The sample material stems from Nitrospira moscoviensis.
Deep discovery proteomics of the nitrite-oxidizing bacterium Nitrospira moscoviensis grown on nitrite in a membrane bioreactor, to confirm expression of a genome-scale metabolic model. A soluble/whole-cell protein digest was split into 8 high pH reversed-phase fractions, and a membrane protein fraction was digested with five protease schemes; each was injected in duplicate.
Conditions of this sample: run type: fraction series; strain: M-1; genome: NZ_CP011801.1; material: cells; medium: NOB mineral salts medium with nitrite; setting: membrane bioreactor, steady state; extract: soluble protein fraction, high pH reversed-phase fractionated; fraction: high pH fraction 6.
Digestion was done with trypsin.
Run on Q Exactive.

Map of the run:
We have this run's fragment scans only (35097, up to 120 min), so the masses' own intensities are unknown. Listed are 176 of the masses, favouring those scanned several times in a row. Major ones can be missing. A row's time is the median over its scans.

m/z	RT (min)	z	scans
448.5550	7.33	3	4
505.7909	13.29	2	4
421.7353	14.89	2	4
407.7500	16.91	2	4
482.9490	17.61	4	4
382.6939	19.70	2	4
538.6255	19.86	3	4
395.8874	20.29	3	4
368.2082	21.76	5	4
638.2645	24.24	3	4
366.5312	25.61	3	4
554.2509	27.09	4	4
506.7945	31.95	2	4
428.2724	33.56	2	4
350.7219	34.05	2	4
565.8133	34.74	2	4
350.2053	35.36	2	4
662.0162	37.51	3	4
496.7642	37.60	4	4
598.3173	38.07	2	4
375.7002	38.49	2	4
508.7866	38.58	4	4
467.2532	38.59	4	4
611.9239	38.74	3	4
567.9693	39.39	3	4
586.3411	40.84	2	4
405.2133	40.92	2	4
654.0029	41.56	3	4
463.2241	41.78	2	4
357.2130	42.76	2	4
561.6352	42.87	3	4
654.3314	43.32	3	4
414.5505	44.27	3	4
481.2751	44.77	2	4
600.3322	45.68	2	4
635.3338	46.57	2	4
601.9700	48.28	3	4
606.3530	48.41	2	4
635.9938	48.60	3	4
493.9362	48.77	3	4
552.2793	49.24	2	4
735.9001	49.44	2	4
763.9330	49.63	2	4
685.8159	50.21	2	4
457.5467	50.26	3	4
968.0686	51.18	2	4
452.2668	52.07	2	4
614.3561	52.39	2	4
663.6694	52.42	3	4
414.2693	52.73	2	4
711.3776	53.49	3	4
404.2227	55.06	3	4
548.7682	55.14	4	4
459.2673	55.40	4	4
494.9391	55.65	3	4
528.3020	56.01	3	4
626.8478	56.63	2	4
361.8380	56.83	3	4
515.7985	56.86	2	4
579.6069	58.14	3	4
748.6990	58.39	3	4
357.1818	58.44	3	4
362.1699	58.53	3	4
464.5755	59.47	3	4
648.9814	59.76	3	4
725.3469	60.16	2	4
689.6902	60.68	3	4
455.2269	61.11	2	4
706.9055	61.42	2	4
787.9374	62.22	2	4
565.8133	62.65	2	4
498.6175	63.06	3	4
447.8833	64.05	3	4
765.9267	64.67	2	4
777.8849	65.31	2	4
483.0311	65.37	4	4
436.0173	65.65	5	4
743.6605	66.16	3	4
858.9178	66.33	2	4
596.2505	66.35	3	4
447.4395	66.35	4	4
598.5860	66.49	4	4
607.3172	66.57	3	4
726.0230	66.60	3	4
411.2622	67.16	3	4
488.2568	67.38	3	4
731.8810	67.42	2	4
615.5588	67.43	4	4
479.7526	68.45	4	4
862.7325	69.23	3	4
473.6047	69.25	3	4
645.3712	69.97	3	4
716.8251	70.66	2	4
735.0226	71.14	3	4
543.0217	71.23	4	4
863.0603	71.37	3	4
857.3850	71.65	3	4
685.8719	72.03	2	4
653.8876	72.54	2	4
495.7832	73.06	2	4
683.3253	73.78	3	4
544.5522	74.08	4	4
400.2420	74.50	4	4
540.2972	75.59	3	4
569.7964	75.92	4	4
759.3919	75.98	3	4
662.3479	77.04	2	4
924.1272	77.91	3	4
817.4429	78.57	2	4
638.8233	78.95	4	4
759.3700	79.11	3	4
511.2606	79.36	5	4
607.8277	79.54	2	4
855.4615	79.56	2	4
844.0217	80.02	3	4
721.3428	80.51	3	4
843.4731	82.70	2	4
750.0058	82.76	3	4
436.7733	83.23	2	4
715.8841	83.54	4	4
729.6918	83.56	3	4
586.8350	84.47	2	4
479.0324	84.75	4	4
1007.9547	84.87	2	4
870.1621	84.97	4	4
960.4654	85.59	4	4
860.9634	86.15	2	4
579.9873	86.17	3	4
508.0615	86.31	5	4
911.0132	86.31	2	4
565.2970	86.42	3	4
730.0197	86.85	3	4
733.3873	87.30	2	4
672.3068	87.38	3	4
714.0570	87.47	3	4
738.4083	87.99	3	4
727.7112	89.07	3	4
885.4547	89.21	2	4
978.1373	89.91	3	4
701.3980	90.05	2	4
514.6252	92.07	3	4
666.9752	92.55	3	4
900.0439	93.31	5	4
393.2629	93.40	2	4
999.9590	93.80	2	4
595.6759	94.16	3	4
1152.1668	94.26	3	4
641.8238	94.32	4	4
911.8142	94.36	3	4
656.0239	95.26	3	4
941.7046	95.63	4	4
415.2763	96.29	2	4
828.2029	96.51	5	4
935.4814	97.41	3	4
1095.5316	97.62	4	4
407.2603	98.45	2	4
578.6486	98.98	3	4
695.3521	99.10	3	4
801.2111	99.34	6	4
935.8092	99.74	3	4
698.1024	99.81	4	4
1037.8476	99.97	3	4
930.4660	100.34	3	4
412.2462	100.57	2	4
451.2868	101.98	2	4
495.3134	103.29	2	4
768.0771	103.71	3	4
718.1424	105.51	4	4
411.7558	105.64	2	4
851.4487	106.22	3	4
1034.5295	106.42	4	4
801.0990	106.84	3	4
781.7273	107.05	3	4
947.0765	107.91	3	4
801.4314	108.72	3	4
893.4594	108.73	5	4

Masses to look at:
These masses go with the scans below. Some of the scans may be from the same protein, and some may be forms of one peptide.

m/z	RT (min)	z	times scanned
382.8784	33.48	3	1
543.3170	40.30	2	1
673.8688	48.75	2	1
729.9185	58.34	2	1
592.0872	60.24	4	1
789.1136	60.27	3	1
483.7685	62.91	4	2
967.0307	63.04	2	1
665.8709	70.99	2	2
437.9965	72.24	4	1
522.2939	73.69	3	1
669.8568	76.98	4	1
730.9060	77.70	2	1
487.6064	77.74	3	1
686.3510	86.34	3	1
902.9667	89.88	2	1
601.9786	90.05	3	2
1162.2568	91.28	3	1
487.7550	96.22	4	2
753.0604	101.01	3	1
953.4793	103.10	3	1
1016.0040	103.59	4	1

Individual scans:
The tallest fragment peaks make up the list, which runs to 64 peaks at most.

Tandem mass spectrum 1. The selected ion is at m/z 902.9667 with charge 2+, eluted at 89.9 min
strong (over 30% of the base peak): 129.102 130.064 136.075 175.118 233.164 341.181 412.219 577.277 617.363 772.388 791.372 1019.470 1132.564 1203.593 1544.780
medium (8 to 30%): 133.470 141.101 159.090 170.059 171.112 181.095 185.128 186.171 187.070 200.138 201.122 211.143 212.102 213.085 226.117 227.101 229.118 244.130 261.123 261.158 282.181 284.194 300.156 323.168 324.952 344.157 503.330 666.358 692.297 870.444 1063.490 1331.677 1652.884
Ranked matches:
1. FLPDKAIDLVDEAMAR selected as M+1 (almost certain, 99%)
Marked peaks:
- 175.118: y1
- 577.277: y5
- 692.297: y6
- 791.372: y7
- 1019.470: y9
- 1132.564: y10
- 1203.593: y11
- 1331.677: y12
- 666.358: y12++
- 772.388: y14++
- 261.158: b2
- 233.164: a2
- 341.181: internal PDK
- 412.219: internal PDKA

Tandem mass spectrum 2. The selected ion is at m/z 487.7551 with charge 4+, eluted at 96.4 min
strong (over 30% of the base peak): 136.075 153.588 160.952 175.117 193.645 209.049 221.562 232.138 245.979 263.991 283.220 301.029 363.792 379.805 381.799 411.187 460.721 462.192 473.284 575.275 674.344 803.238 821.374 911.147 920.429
Ranked matches:
1. AHHDVFNVLLQVLDDGR (highly likely, 90%)
Marked peaks:
- 175.117: y1
- 232.138: y2
- 462.192: y4
- 575.275: y5
- 674.344: y6
- 821.374: b7
- 411.187: b7++
- 920.429: b8
- 460.721: b8++

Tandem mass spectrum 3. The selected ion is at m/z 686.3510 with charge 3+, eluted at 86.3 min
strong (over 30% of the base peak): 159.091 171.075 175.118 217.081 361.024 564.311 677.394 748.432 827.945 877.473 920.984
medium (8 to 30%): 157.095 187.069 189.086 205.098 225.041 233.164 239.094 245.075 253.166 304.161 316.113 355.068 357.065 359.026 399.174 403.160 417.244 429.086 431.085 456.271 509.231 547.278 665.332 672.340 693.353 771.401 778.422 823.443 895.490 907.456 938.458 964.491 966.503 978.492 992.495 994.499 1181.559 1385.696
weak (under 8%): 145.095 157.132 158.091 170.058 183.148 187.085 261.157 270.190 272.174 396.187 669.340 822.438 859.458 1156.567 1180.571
Ranked matches:
1. TDWLRPPGAADEALFLER (almost certain, 99%)
Marked peaks:
- 175.118: y1
- 304.161: y2
- 417.244: y3
- 564.311: y4
- 677.394: y5
- 748.432: y6
- 877.473: y7
- 992.495: y8
- 1385.696: y13
- 693.353: y13++
- 771.401: y14++
- 827.945: y15++
- 920.984: y16++
- 978.492: y17++
- 217.081: b2
- 403.160: b3
- 672.340: b5
- 994.499: b9
- 1180.571: b11
- 158.091: y1-NH3
- 547.278: y4-NH3
- 859.458: y7-H2O
- 189.086: a2
- 187.069: internal AD
- 233.164: internal LF-CO
- 245.075: internal DE
- 261.157: internal LF
- 270.190: internal LR
- 316.113: internal ADE
- 456.271: internal WLR
- 509.231: internal PPGAAD
- 159.091: imm W

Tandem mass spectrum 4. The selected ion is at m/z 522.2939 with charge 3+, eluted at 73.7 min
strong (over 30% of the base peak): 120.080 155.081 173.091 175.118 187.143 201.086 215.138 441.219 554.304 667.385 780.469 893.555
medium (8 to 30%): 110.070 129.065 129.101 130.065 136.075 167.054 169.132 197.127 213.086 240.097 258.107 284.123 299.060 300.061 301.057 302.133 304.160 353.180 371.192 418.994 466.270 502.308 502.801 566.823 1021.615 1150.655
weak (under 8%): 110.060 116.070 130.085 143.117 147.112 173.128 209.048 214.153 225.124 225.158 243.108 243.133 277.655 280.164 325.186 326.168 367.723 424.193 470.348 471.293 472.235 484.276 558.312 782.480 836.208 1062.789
Ranked matches:
1. AETLEQLLLLHER (almost certain, 99%)
Marked peaks:
- 175.118: y1
- 304.160: y2
- 441.219: y3
- 554.304: y4
- 277.655: y4++
- 667.385: y5
- 780.469: y6
- 893.555: y7
- 1021.615: y8
- 1150.655: y9
- 201.086: b2
- 302.133: b3
- 424.193: y3-NH3
- 502.308: y8-H2O++
- 502.801: y8-NH3++
- 566.823: y9-H2O++
- 284.123: b3-H2O
- 173.091: a2
- 187.143: internal TL-CO
- 197.127: internal TL-H2O
- 215.138: internal TL
- 225.124: internal LE-H2O
- 240.097: internal EQ-H2O
- 243.133: internal LE
- 258.107: internal EQ
- 353.180: internal LEQ-H2O
- 371.192: internal LEQ
- 472.235: internal TLEQ
- 484.276: internal LEQL
- 110.070: imm H

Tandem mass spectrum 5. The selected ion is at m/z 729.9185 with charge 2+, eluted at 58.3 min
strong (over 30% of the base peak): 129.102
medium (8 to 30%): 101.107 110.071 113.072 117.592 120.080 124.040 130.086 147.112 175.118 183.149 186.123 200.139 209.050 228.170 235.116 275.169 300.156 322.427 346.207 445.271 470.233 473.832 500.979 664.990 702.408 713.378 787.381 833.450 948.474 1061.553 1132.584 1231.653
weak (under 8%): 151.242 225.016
Ranked matches:
1. KVVALDMGSLVAGAK (almost certain, 99%)
Marked peaks:
- 147.112: y1
- 275.169: y3
- 346.207: y4
- 445.271: y5
- 702.408: y8
- 833.450: y9
- 948.474: y10
- 1061.553: y11
- 1132.584: y12
- 1231.653: y13
- 228.170: b2
- 129.102: y1-H2O
- 130.086: y1-NH3
- 200.139: y2-H2O
- 101.107: a1

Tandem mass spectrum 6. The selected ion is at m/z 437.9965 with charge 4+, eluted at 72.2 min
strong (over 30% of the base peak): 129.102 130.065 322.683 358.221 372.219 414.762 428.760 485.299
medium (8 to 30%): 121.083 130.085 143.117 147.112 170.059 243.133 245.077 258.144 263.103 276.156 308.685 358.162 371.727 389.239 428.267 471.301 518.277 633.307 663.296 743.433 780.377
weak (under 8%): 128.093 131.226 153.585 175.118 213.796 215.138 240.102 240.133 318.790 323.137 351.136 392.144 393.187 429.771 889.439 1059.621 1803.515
Ranked matches:
1. RRPFSVILFDEIEK (almost certain, 99%)
Marked peaks:
- 147.112: y1
- 276.156: y2
- 389.239: y3
- 518.277: y4
- 633.307: y5
- 780.377: y6
- 322.683: b5++
- 743.433: b6
- 372.219: b6++
- 428.760: b7++
- 485.299: b8++
- 129.102: y1-H2O
- 130.085: y1-NH3
- 258.144: y2-H2O
- 215.138: internal EI-CO
- 243.133: internal EI
- 245.077: internal DE
- 263.103: internal FD
- 358.162: internal DEI
- 392.144: internal FDE

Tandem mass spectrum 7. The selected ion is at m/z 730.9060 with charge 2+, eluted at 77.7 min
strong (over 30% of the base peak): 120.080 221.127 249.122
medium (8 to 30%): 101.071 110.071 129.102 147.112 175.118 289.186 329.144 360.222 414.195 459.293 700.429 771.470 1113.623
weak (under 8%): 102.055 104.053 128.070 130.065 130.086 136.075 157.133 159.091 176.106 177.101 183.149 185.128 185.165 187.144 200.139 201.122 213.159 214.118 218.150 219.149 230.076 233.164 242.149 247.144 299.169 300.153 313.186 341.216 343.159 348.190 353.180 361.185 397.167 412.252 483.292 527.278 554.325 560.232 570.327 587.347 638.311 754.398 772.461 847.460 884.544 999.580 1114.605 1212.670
Ranked matches:
1. TFVNDLALQVAAAK (almost certain, 99%)
Marked peaks:
- 147.112: y1
- 218.150: y2
- 289.186: y3
- 360.222: y4
- 459.293: y5
- 587.347: y6
- 700.429: y7
- 771.470: y8
- 884.544: y9
- 999.580: y10
- 1113.623: y11
- 249.122: b2
- 348.190: b3
- 129.102: y1-H2O
- 130.086: y1-NH3
- 200.139: y2-H2O
- 201.122: y2-NH3
- 570.327: y6-NH3
- 560.232: b5-NH3
- 221.127: a2
- 157.133: internal LA-CO
- 185.128: internal LA
- 214.118: internal VN
- 219.149: internal FV-CO
- 230.076: internal ND
- 242.149: internal LQ
- 247.144: internal FV
- 299.169: internal QVA
- 300.153: internal DLA
- 313.186: internal ALQ
- 329.144: internal VND
- 341.216: internal LQV
- 343.159: internal NDL
- 361.185: internal FVN
- 412.252: internal ALQV
- 414.195: internal NDLA
- 101.071: imm Q
- 120.080: imm F

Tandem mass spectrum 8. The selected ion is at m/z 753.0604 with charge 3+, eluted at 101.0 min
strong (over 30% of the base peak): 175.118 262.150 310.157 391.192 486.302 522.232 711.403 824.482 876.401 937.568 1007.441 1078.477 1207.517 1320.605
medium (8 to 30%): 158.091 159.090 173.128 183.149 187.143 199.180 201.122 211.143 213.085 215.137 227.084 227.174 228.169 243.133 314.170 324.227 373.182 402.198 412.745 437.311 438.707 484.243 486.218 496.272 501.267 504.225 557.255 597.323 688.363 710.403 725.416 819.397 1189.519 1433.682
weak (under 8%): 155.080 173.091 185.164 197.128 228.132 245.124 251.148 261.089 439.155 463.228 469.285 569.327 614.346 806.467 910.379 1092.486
Ranked matches: unknown

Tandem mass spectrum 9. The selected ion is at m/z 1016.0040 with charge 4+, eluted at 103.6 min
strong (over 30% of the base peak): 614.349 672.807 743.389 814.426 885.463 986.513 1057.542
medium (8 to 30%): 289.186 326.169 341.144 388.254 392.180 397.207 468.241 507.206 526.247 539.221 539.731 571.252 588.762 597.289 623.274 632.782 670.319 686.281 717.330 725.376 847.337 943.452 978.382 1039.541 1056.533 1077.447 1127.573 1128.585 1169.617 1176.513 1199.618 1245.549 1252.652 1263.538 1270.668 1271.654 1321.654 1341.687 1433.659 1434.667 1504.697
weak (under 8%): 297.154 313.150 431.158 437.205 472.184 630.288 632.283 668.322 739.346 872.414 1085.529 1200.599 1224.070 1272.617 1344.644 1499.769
Ranked matches: unassigned

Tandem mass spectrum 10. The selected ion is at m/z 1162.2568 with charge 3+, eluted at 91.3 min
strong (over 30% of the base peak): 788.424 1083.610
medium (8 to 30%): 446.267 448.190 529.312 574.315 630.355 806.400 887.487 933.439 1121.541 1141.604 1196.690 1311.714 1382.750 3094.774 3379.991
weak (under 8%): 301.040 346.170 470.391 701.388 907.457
Ranked matches:
1. KSDASVAFSDIGPTAGAGN(+0.98)GPSLADLPVVSAPSGTLR selected as M+1 (more likely than not, 70%)
2. KSDASVAFSDIGPTAGAGNGPSLADLPVVSAPSGTLR selected as M+2 (less likely, 20%)
Marked peaks under the best match:
- 446.267: y4
- 630.355: y6
- 701.388: y7
- 788.424: y8
- 887.487: y9
- 1083.610: y11
- 1196.690: y12
- 1311.714: y13
- 1382.750: y14
- 806.400: b8
- 1121.541: b11

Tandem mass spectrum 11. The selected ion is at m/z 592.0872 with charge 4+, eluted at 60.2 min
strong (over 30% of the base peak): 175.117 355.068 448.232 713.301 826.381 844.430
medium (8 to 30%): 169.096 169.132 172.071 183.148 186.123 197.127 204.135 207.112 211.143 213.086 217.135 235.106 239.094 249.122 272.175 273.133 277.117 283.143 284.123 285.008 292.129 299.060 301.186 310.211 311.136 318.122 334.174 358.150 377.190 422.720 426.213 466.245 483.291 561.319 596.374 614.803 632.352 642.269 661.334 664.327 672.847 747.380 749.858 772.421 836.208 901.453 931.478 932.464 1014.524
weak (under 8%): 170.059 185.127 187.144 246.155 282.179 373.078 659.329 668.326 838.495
Ranked matches:
1. TGKPVLIEKPLATTAPDALAMAR selected as M+1 (almost certain, 99%)
Marked peaks:
- 175.117: y1
- 246.155: y2
- 377.190: y3
- 448.232: y4
- 561.319: y5
- 632.352: y6
- 747.380: y7
- 844.430: y8
- 422.720: y8++
- 483.291: b5
- 596.374: b6
- 838.495: b8
- 282.179: internal PLA
- 284.123: internal APD
- 310.211: internal PVL

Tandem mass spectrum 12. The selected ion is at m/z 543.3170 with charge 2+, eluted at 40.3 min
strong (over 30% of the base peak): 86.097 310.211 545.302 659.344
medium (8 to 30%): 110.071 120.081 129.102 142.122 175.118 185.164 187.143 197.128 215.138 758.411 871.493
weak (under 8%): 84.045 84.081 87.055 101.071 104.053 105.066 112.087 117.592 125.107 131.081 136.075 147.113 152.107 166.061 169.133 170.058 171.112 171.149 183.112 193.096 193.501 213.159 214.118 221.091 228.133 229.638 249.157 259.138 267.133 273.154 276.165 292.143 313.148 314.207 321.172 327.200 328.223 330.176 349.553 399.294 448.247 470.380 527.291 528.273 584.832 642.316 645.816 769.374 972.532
Ranked matches:
1. LTLVNPTATR (almost certain, 99%)
Marked peaks:
- 175.118: y1
- 276.165: y2
- 448.247: y4
- 545.302: y5
- 273.154: y5++
- 659.344: y6
- 330.176: y6++
- 758.411: y7
- 871.493: y8
- 215.138: b2
- 328.223: b3
- 259.138: y2-NH3
- 527.291: y5-H2O
- 528.273: y5-NH3
- 642.316: y6-NH3
- 321.172: y6-H2O++
- 197.128: b2-H2O
- 310.211: b3-H2O
- 187.143: a2
- 185.164: internal LV-CO
- 213.159: internal LV
- 214.118: internal VN
- 313.148: internal NPT
- 314.207: internal TLV
- 327.200: internal LVN
- 86.097: imm L/I
- 87.055: imm N
- 112.087: imm R-NH3

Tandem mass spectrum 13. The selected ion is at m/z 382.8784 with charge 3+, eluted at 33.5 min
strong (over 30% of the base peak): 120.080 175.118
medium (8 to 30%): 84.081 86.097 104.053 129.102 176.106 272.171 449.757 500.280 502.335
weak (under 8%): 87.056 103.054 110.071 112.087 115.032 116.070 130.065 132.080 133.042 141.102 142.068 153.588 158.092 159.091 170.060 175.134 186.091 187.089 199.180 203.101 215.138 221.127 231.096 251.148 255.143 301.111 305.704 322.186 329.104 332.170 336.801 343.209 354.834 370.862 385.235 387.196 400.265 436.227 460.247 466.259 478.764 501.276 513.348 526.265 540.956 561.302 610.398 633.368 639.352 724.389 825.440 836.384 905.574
Ranked matches:
1. FTELIRPDR (almost certain, 99%)
Marked peaks:
- 175.118: y1
- 387.196: y3
- 385.235: y6++
- 449.757: y7++
- 500.280: y8++
- 158.092: y1-NH3
- 526.265: y4-NH3
- 639.352: y5-NH3
- 221.127: a2
- 203.101: internal TE-CO
- 231.096: internal TE
- 86.097: imm L/I
- 112.087: imm R-NH3
- 120.080: imm F

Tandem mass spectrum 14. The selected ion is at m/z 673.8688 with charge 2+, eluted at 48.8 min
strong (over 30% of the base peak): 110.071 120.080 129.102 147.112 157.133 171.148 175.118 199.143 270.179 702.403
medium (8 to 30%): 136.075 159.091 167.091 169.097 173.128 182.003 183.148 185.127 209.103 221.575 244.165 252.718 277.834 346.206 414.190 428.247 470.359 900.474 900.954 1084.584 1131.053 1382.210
Compared with scan 5, this peptide measures about 112.10 Da lighter. Recurring here: scan 5's y1, y4 and y8.
Ranked matches:
1. VVALDM(+15.99)GSLVAGAK (highly likely, 90%)
Marked peaks:
- 147.112: y1
- 346.206: y4
- 702.403: y8
- 199.143: b2
- 270.179: b3
- 129.102: y1-H2O
- 428.247: y5-NH3
- 900.474: y10-CH4SO
- 171.148: a2

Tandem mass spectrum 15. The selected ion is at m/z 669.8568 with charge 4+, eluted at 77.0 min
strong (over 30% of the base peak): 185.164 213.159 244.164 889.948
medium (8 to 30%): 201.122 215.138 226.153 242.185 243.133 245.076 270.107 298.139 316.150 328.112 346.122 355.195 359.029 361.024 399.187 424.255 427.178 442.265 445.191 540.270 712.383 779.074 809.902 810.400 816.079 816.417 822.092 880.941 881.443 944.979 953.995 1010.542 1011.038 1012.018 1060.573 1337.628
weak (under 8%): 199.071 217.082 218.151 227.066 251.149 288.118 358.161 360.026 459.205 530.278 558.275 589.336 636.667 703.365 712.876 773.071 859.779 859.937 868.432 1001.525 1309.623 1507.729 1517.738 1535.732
Ranked matches:
1. VLEDTVLKPEETRVETFTFPTPK (almost certain, 99%)
Marked peaks:
- 244.164: y2
- 442.265: y4
- 589.336: y5
- 712.383: y12++
- 889.948: y15++
- 953.995: y16++
- 1010.542: y17++
- 779.074: y20+++
- 822.092: y21+++
- 859.779: y22+++
- 213.159: b2
- 558.275: b5
- 226.153: y2-H2O
- 424.255: y4-H2O
- 880.941: y15-H2O++
- 881.443: y15-NH3++
- 1001.525: y17-H2O++
- 540.270: b5-H2O
- 185.164: a2
- 530.278: a5
- 199.071: internal DT-H2O
- 201.122: internal TV
- 215.138: internal LE-CO
- 217.082: internal DT
- 227.066: internal ED-H2O
- 242.185: internal LK
- 243.133: internal LE
- 245.076: internal ED
- 298.139: internal DTV-H2O
- 316.150: internal DTV
- 328.112: internal EDT-H2O
- 346.122: internal EDT
- 355.195: internal KPE
- 358.161: internal LED
- 445.191: internal EDTV
- 459.205: internal LEDT
- 1011.038: y17++ iso1

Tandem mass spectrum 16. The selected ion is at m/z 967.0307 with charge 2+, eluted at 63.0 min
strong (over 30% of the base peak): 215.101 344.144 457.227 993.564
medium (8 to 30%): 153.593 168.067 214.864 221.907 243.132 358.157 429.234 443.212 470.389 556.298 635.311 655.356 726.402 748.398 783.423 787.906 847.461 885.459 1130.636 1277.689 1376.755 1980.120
Ranked matches:
1. VDEIVVFHPLGTEHLVK selected as M+1 (almost certain, 99%)
Marked peaks:
- 726.402: y6
- 783.423: y7
- 993.564: y9
- 1130.636: y10
- 1277.689: y11
- 1376.755: y12
- 215.101: b2
- 344.144: b3
- 457.227: b4
- 556.298: b5
- 655.356: b6
- 243.132: internal EI
- 358.157: internal DEI
- 635.311: internal PLGTEH

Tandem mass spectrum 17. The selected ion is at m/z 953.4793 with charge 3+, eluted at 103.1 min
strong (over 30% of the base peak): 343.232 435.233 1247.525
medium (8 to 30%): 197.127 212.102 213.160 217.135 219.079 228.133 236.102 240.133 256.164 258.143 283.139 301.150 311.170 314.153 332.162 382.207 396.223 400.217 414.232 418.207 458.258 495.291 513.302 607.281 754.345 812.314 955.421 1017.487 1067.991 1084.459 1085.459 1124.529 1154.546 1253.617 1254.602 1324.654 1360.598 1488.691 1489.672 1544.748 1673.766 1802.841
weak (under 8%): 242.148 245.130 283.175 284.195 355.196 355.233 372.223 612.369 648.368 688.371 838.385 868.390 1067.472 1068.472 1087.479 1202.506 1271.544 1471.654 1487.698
Ranked matches:
1. VGTAALVLSMIEEGYAVHGMELEDPVK (almost certain, 99%)
Marked peaks:
- 343.232: y3
- 458.258: y4
- 1017.487: y9
- 1154.546: y10
- 1253.617: y11
- 1324.654: y12
- 1487.698: y13
- 1544.748: y14
- 1673.766: y15
- 1802.841: y16
- 258.143: b3
- 400.217: b5
- 513.302: b6
- 612.369: b7
- 240.133: b3-H2O
- 311.170: b4-H2O
- 382.207: b5-H2O
- 495.291: b6-H2O
- 372.223: a5
- 256.164: internal AAL
- 284.195: internal ALV
- 301.150: internal GTAA
- 314.153: internal LSM-H2O
- 332.162: internal LSM
- 355.233: internal AALV
- 1488.691: y13 iso1

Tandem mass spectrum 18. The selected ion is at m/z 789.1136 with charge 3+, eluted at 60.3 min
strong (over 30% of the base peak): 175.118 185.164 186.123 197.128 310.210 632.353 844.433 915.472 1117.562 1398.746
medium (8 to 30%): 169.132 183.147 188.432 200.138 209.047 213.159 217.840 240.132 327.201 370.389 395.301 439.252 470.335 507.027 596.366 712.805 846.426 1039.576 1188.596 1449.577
Ranked matches:
1. TGKPVLIEKPLATTAPDALAMAR selected as M+1 (highly likely, 90%)
Marked peaks:
- 175.118: y1
- 632.353: y6
- 844.433: y8
- 915.472: y9
- 1117.562: y11
- 1188.596: y12
- 1398.746: y14
- 1039.576: y20++
- 596.366: b6
- 169.132: internal PV-CO
- 185.164: internal VL-CO
- 186.123: internal GK
- 197.128: internal PV
- 213.159: internal VL
- 310.210: internal PVL

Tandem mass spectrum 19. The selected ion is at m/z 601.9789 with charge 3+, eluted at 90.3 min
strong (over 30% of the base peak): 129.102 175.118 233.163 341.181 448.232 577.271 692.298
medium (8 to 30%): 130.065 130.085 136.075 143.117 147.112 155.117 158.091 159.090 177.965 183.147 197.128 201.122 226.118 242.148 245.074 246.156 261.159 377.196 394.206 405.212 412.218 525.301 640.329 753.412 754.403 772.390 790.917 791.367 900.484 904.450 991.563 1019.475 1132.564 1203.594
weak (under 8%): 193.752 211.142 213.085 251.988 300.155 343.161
Ranked matches:
1. FLPDKAIDLVDEAMAR (almost certain, 99%)
Marked peaks:
- 175.118: y1
- 246.156: y2
- 377.196: y3
- 448.232: y4
- 577.271: y5
- 692.298: y6
- 791.367: y7
- 904.450: y8
- 1019.475: y9
- 1132.564: y10
- 1203.594: y11
- 772.390: y14++
- 261.159: b2
- 900.484: b8
- 158.091: y1-NH3
- 233.163: a2
- 183.147: internal LP-CO
- 211.142: internal LP
- 213.085: internal PD
- 245.074: internal DE
- 300.155: internal AID
- 341.181: internal PDK
- 412.218: internal PDKA
- 525.301: internal PDKAI
- 640.329: internal PDKAID

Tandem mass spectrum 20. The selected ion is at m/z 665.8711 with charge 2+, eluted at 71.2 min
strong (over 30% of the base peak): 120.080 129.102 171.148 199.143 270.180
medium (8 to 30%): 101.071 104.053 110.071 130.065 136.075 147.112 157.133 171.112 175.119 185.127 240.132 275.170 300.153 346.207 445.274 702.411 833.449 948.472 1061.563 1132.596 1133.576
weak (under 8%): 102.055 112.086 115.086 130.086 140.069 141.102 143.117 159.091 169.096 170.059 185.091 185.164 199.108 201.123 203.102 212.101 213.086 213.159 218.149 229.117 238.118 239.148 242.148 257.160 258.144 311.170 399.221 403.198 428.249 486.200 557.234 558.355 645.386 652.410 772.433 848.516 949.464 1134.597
Against scan 14, the neutral mass is about 16.00 Da lighter. Recurring here: scan 14's b2, b3, y1, y4 and y8.
Ranked matches:
1. VVALDMGSLVAGAK (almost certain, 99%)
Marked peaks:
- 147.112: y1
- 218.149: y2
- 275.170: y3
- 346.207: y4
- 445.274: y5
- 558.355: y6
- 645.386: y7
- 702.411: y8
- 833.449: y9
- 948.472: y10
- 1061.563: y11
- 1132.596: y12
- 199.143: b2
- 270.180: b3
- 129.102: y1-H2O
- 130.086: y1-NH3
- 201.123: y2-NH3
- 257.160: y3-H2O
- 258.144: y3-NH3
- 428.249: y5-NH3
- 171.148: a2
- 143.117: internal VA-CO
- 157.133: internal AL-CO
- 171.112: internal VA
- 185.127: internal AL
- 185.164: internal LV-CO
- 213.159: internal LV
- 229.117: internal LD
- 300.153: internal ALD
- 399.221: internal VALD
- 104.053: imm M

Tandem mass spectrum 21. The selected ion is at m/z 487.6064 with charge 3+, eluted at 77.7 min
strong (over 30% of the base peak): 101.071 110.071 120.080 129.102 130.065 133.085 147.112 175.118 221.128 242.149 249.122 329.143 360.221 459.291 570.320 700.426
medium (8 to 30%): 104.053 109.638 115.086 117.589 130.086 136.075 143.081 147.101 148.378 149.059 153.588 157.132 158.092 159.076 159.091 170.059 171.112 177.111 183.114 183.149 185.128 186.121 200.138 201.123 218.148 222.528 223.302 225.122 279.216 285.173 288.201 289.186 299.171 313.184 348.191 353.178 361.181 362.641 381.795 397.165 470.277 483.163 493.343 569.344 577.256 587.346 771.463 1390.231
The same neutral mass as scan 7, in a different charge state and at about the same time. Recurring here: scan 7's y1, y2, y3, y4, y5, y6, y7 and y8.
Ranked matches:
1. TFVNDLALQVAAAK (almost certain, 99%)
Marked peaks:
- 147.112: y1
- 218.148: y2
- 289.186: y3
- 360.221: y4
- 459.291: y5
- 587.346: y6
- 700.426: y7
- 771.463: y8
- 249.122: b2
- 348.191: b3
- 577.256: b5
- 129.102: y1-H2O
- 130.086: y1-NH3
- 200.138: y2-H2O
- 201.123: y2-NH3
- 570.320: y6-NH3
- 221.128: a2
- 242.149: internal VAA
- 299.171: internal QVA
- 313.184: internal ALQ
- 329.143: internal VND
- 101.071: imm Q
- 120.080: imm F

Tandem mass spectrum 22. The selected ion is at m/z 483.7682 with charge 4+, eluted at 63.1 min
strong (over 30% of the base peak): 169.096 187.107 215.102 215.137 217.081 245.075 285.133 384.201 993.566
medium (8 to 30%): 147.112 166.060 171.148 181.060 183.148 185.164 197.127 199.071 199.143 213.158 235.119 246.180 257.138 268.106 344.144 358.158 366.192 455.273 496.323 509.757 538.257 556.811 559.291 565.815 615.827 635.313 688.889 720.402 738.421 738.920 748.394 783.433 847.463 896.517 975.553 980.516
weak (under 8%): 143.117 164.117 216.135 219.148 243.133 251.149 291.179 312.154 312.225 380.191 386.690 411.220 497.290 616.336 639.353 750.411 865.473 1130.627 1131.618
Ranked matches:
1. VDEIVVFHPLGTEHLVK (almost certain, 99%)
Marked peaks:
- 147.112: y1
- 246.180: y2
- 496.323: y4
- 783.433: y7
- 896.517: y8
- 993.566: y9
- 497.290: y9++
- 1130.627: y10
- 565.815: y10++
- 639.353: y11++
- 688.889: y12++
- 738.421: y13++
- 215.102: b2
- 344.144: b3
- 975.553: y9-H2O
- 556.811: y10-H2O++
- 1131.618: b10-H2O
- 187.107: a2
- 312.225: internal IVV
- 358.158: internal DEI
- 380.191: internal EHL
- 384.201: internal VFH
- 635.313: internal PLGTEH
- 738.920: y13++ iso1

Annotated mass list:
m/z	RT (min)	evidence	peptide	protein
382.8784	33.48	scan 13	FTELIRPDR	Nitrogen regulation protein B (A0A0K2GHC1)
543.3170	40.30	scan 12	LTLVNPTATR	Nitrogen regulation protein B (A0A0K2GHC1)
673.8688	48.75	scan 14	VVALDM(+15.99)GSLVAGAK	clpB
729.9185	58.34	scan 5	KVVALDMGSLVAGAK	clpB
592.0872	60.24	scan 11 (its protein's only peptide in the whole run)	TGKPVLIEKPLATTAPDALAMAR selected as M+1	Putative Oxidoreductase, GFO/IDH/MOCA family (A0A0K2GCG9) (rests on one peptide)
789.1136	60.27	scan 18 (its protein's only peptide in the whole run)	TGKPVLIEKPLATTAPDALAMAR selected as M+1	Putative Oxidoreductase, GFO/IDH/MOCA family (A0A0K2GCG9) (rests on one peptide)
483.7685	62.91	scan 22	VDEIVVFHPLGTEHLVK	clpB
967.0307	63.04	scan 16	VDEIVVFHPLGTEHLVK selected as M+1	clpB
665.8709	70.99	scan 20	VVALDMGSLVAGAK	clpB
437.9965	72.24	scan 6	RRPFSVILFDEIEK	clpB
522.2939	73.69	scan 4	AETLEQLLLLHER	Nitrogen regulation protein B (A0A0K2GHC1)
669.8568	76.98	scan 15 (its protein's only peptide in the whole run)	VLEDTVLKPEETRVETFTFPTPK	Cytochrome c-552/4 domain-containing protein (A0A0K2GGD7) (rests on one peptide)
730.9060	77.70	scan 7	TFVNDLALQVAAAK	tsf
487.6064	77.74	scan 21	TFVNDLALQVAAAK	tsf
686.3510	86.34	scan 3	TDWLRPPGAADEALFLER	napG
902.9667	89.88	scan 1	FLPDKAIDLVDEAMAR selected as M+1	clpB
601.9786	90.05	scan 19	FLPDKAIDLVDEAMAR	clpB
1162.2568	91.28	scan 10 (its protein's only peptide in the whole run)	KSDASVAFSDIGPTAGAGN(+0.98)GPSLADLPVVSAPSGTLR selected as M+1 (uncertain)	Outer membrane lipoprotein BamD-like domain-containing protein (A0A0K2G847) (rests on one peptide)
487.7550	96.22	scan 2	AHHDVFNVLLQVLDDGR	clpB
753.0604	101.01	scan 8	unknown	-
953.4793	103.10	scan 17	VGTAALVLSMIEEGYAVHGMELEDPVK	pafA
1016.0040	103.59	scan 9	unknown	-

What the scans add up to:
- Scans 1, 2, 5, 6, 14, 16, 19, 20 and 22: 6 peptides of Chaperone protein ClpB (clpB, A0A0K2GCG7). These scans cover residues 235-249, 384-399, 671-701 and 761-777 of its 865 residues.
- Scans 4, 12 and 13: 3 peptides of Nitrogen regulation protein B (NITMOv2_3971, A0A0K2GHC1). These scans cover residues 258-270, 313-322 and 336-344 of its 652 residues.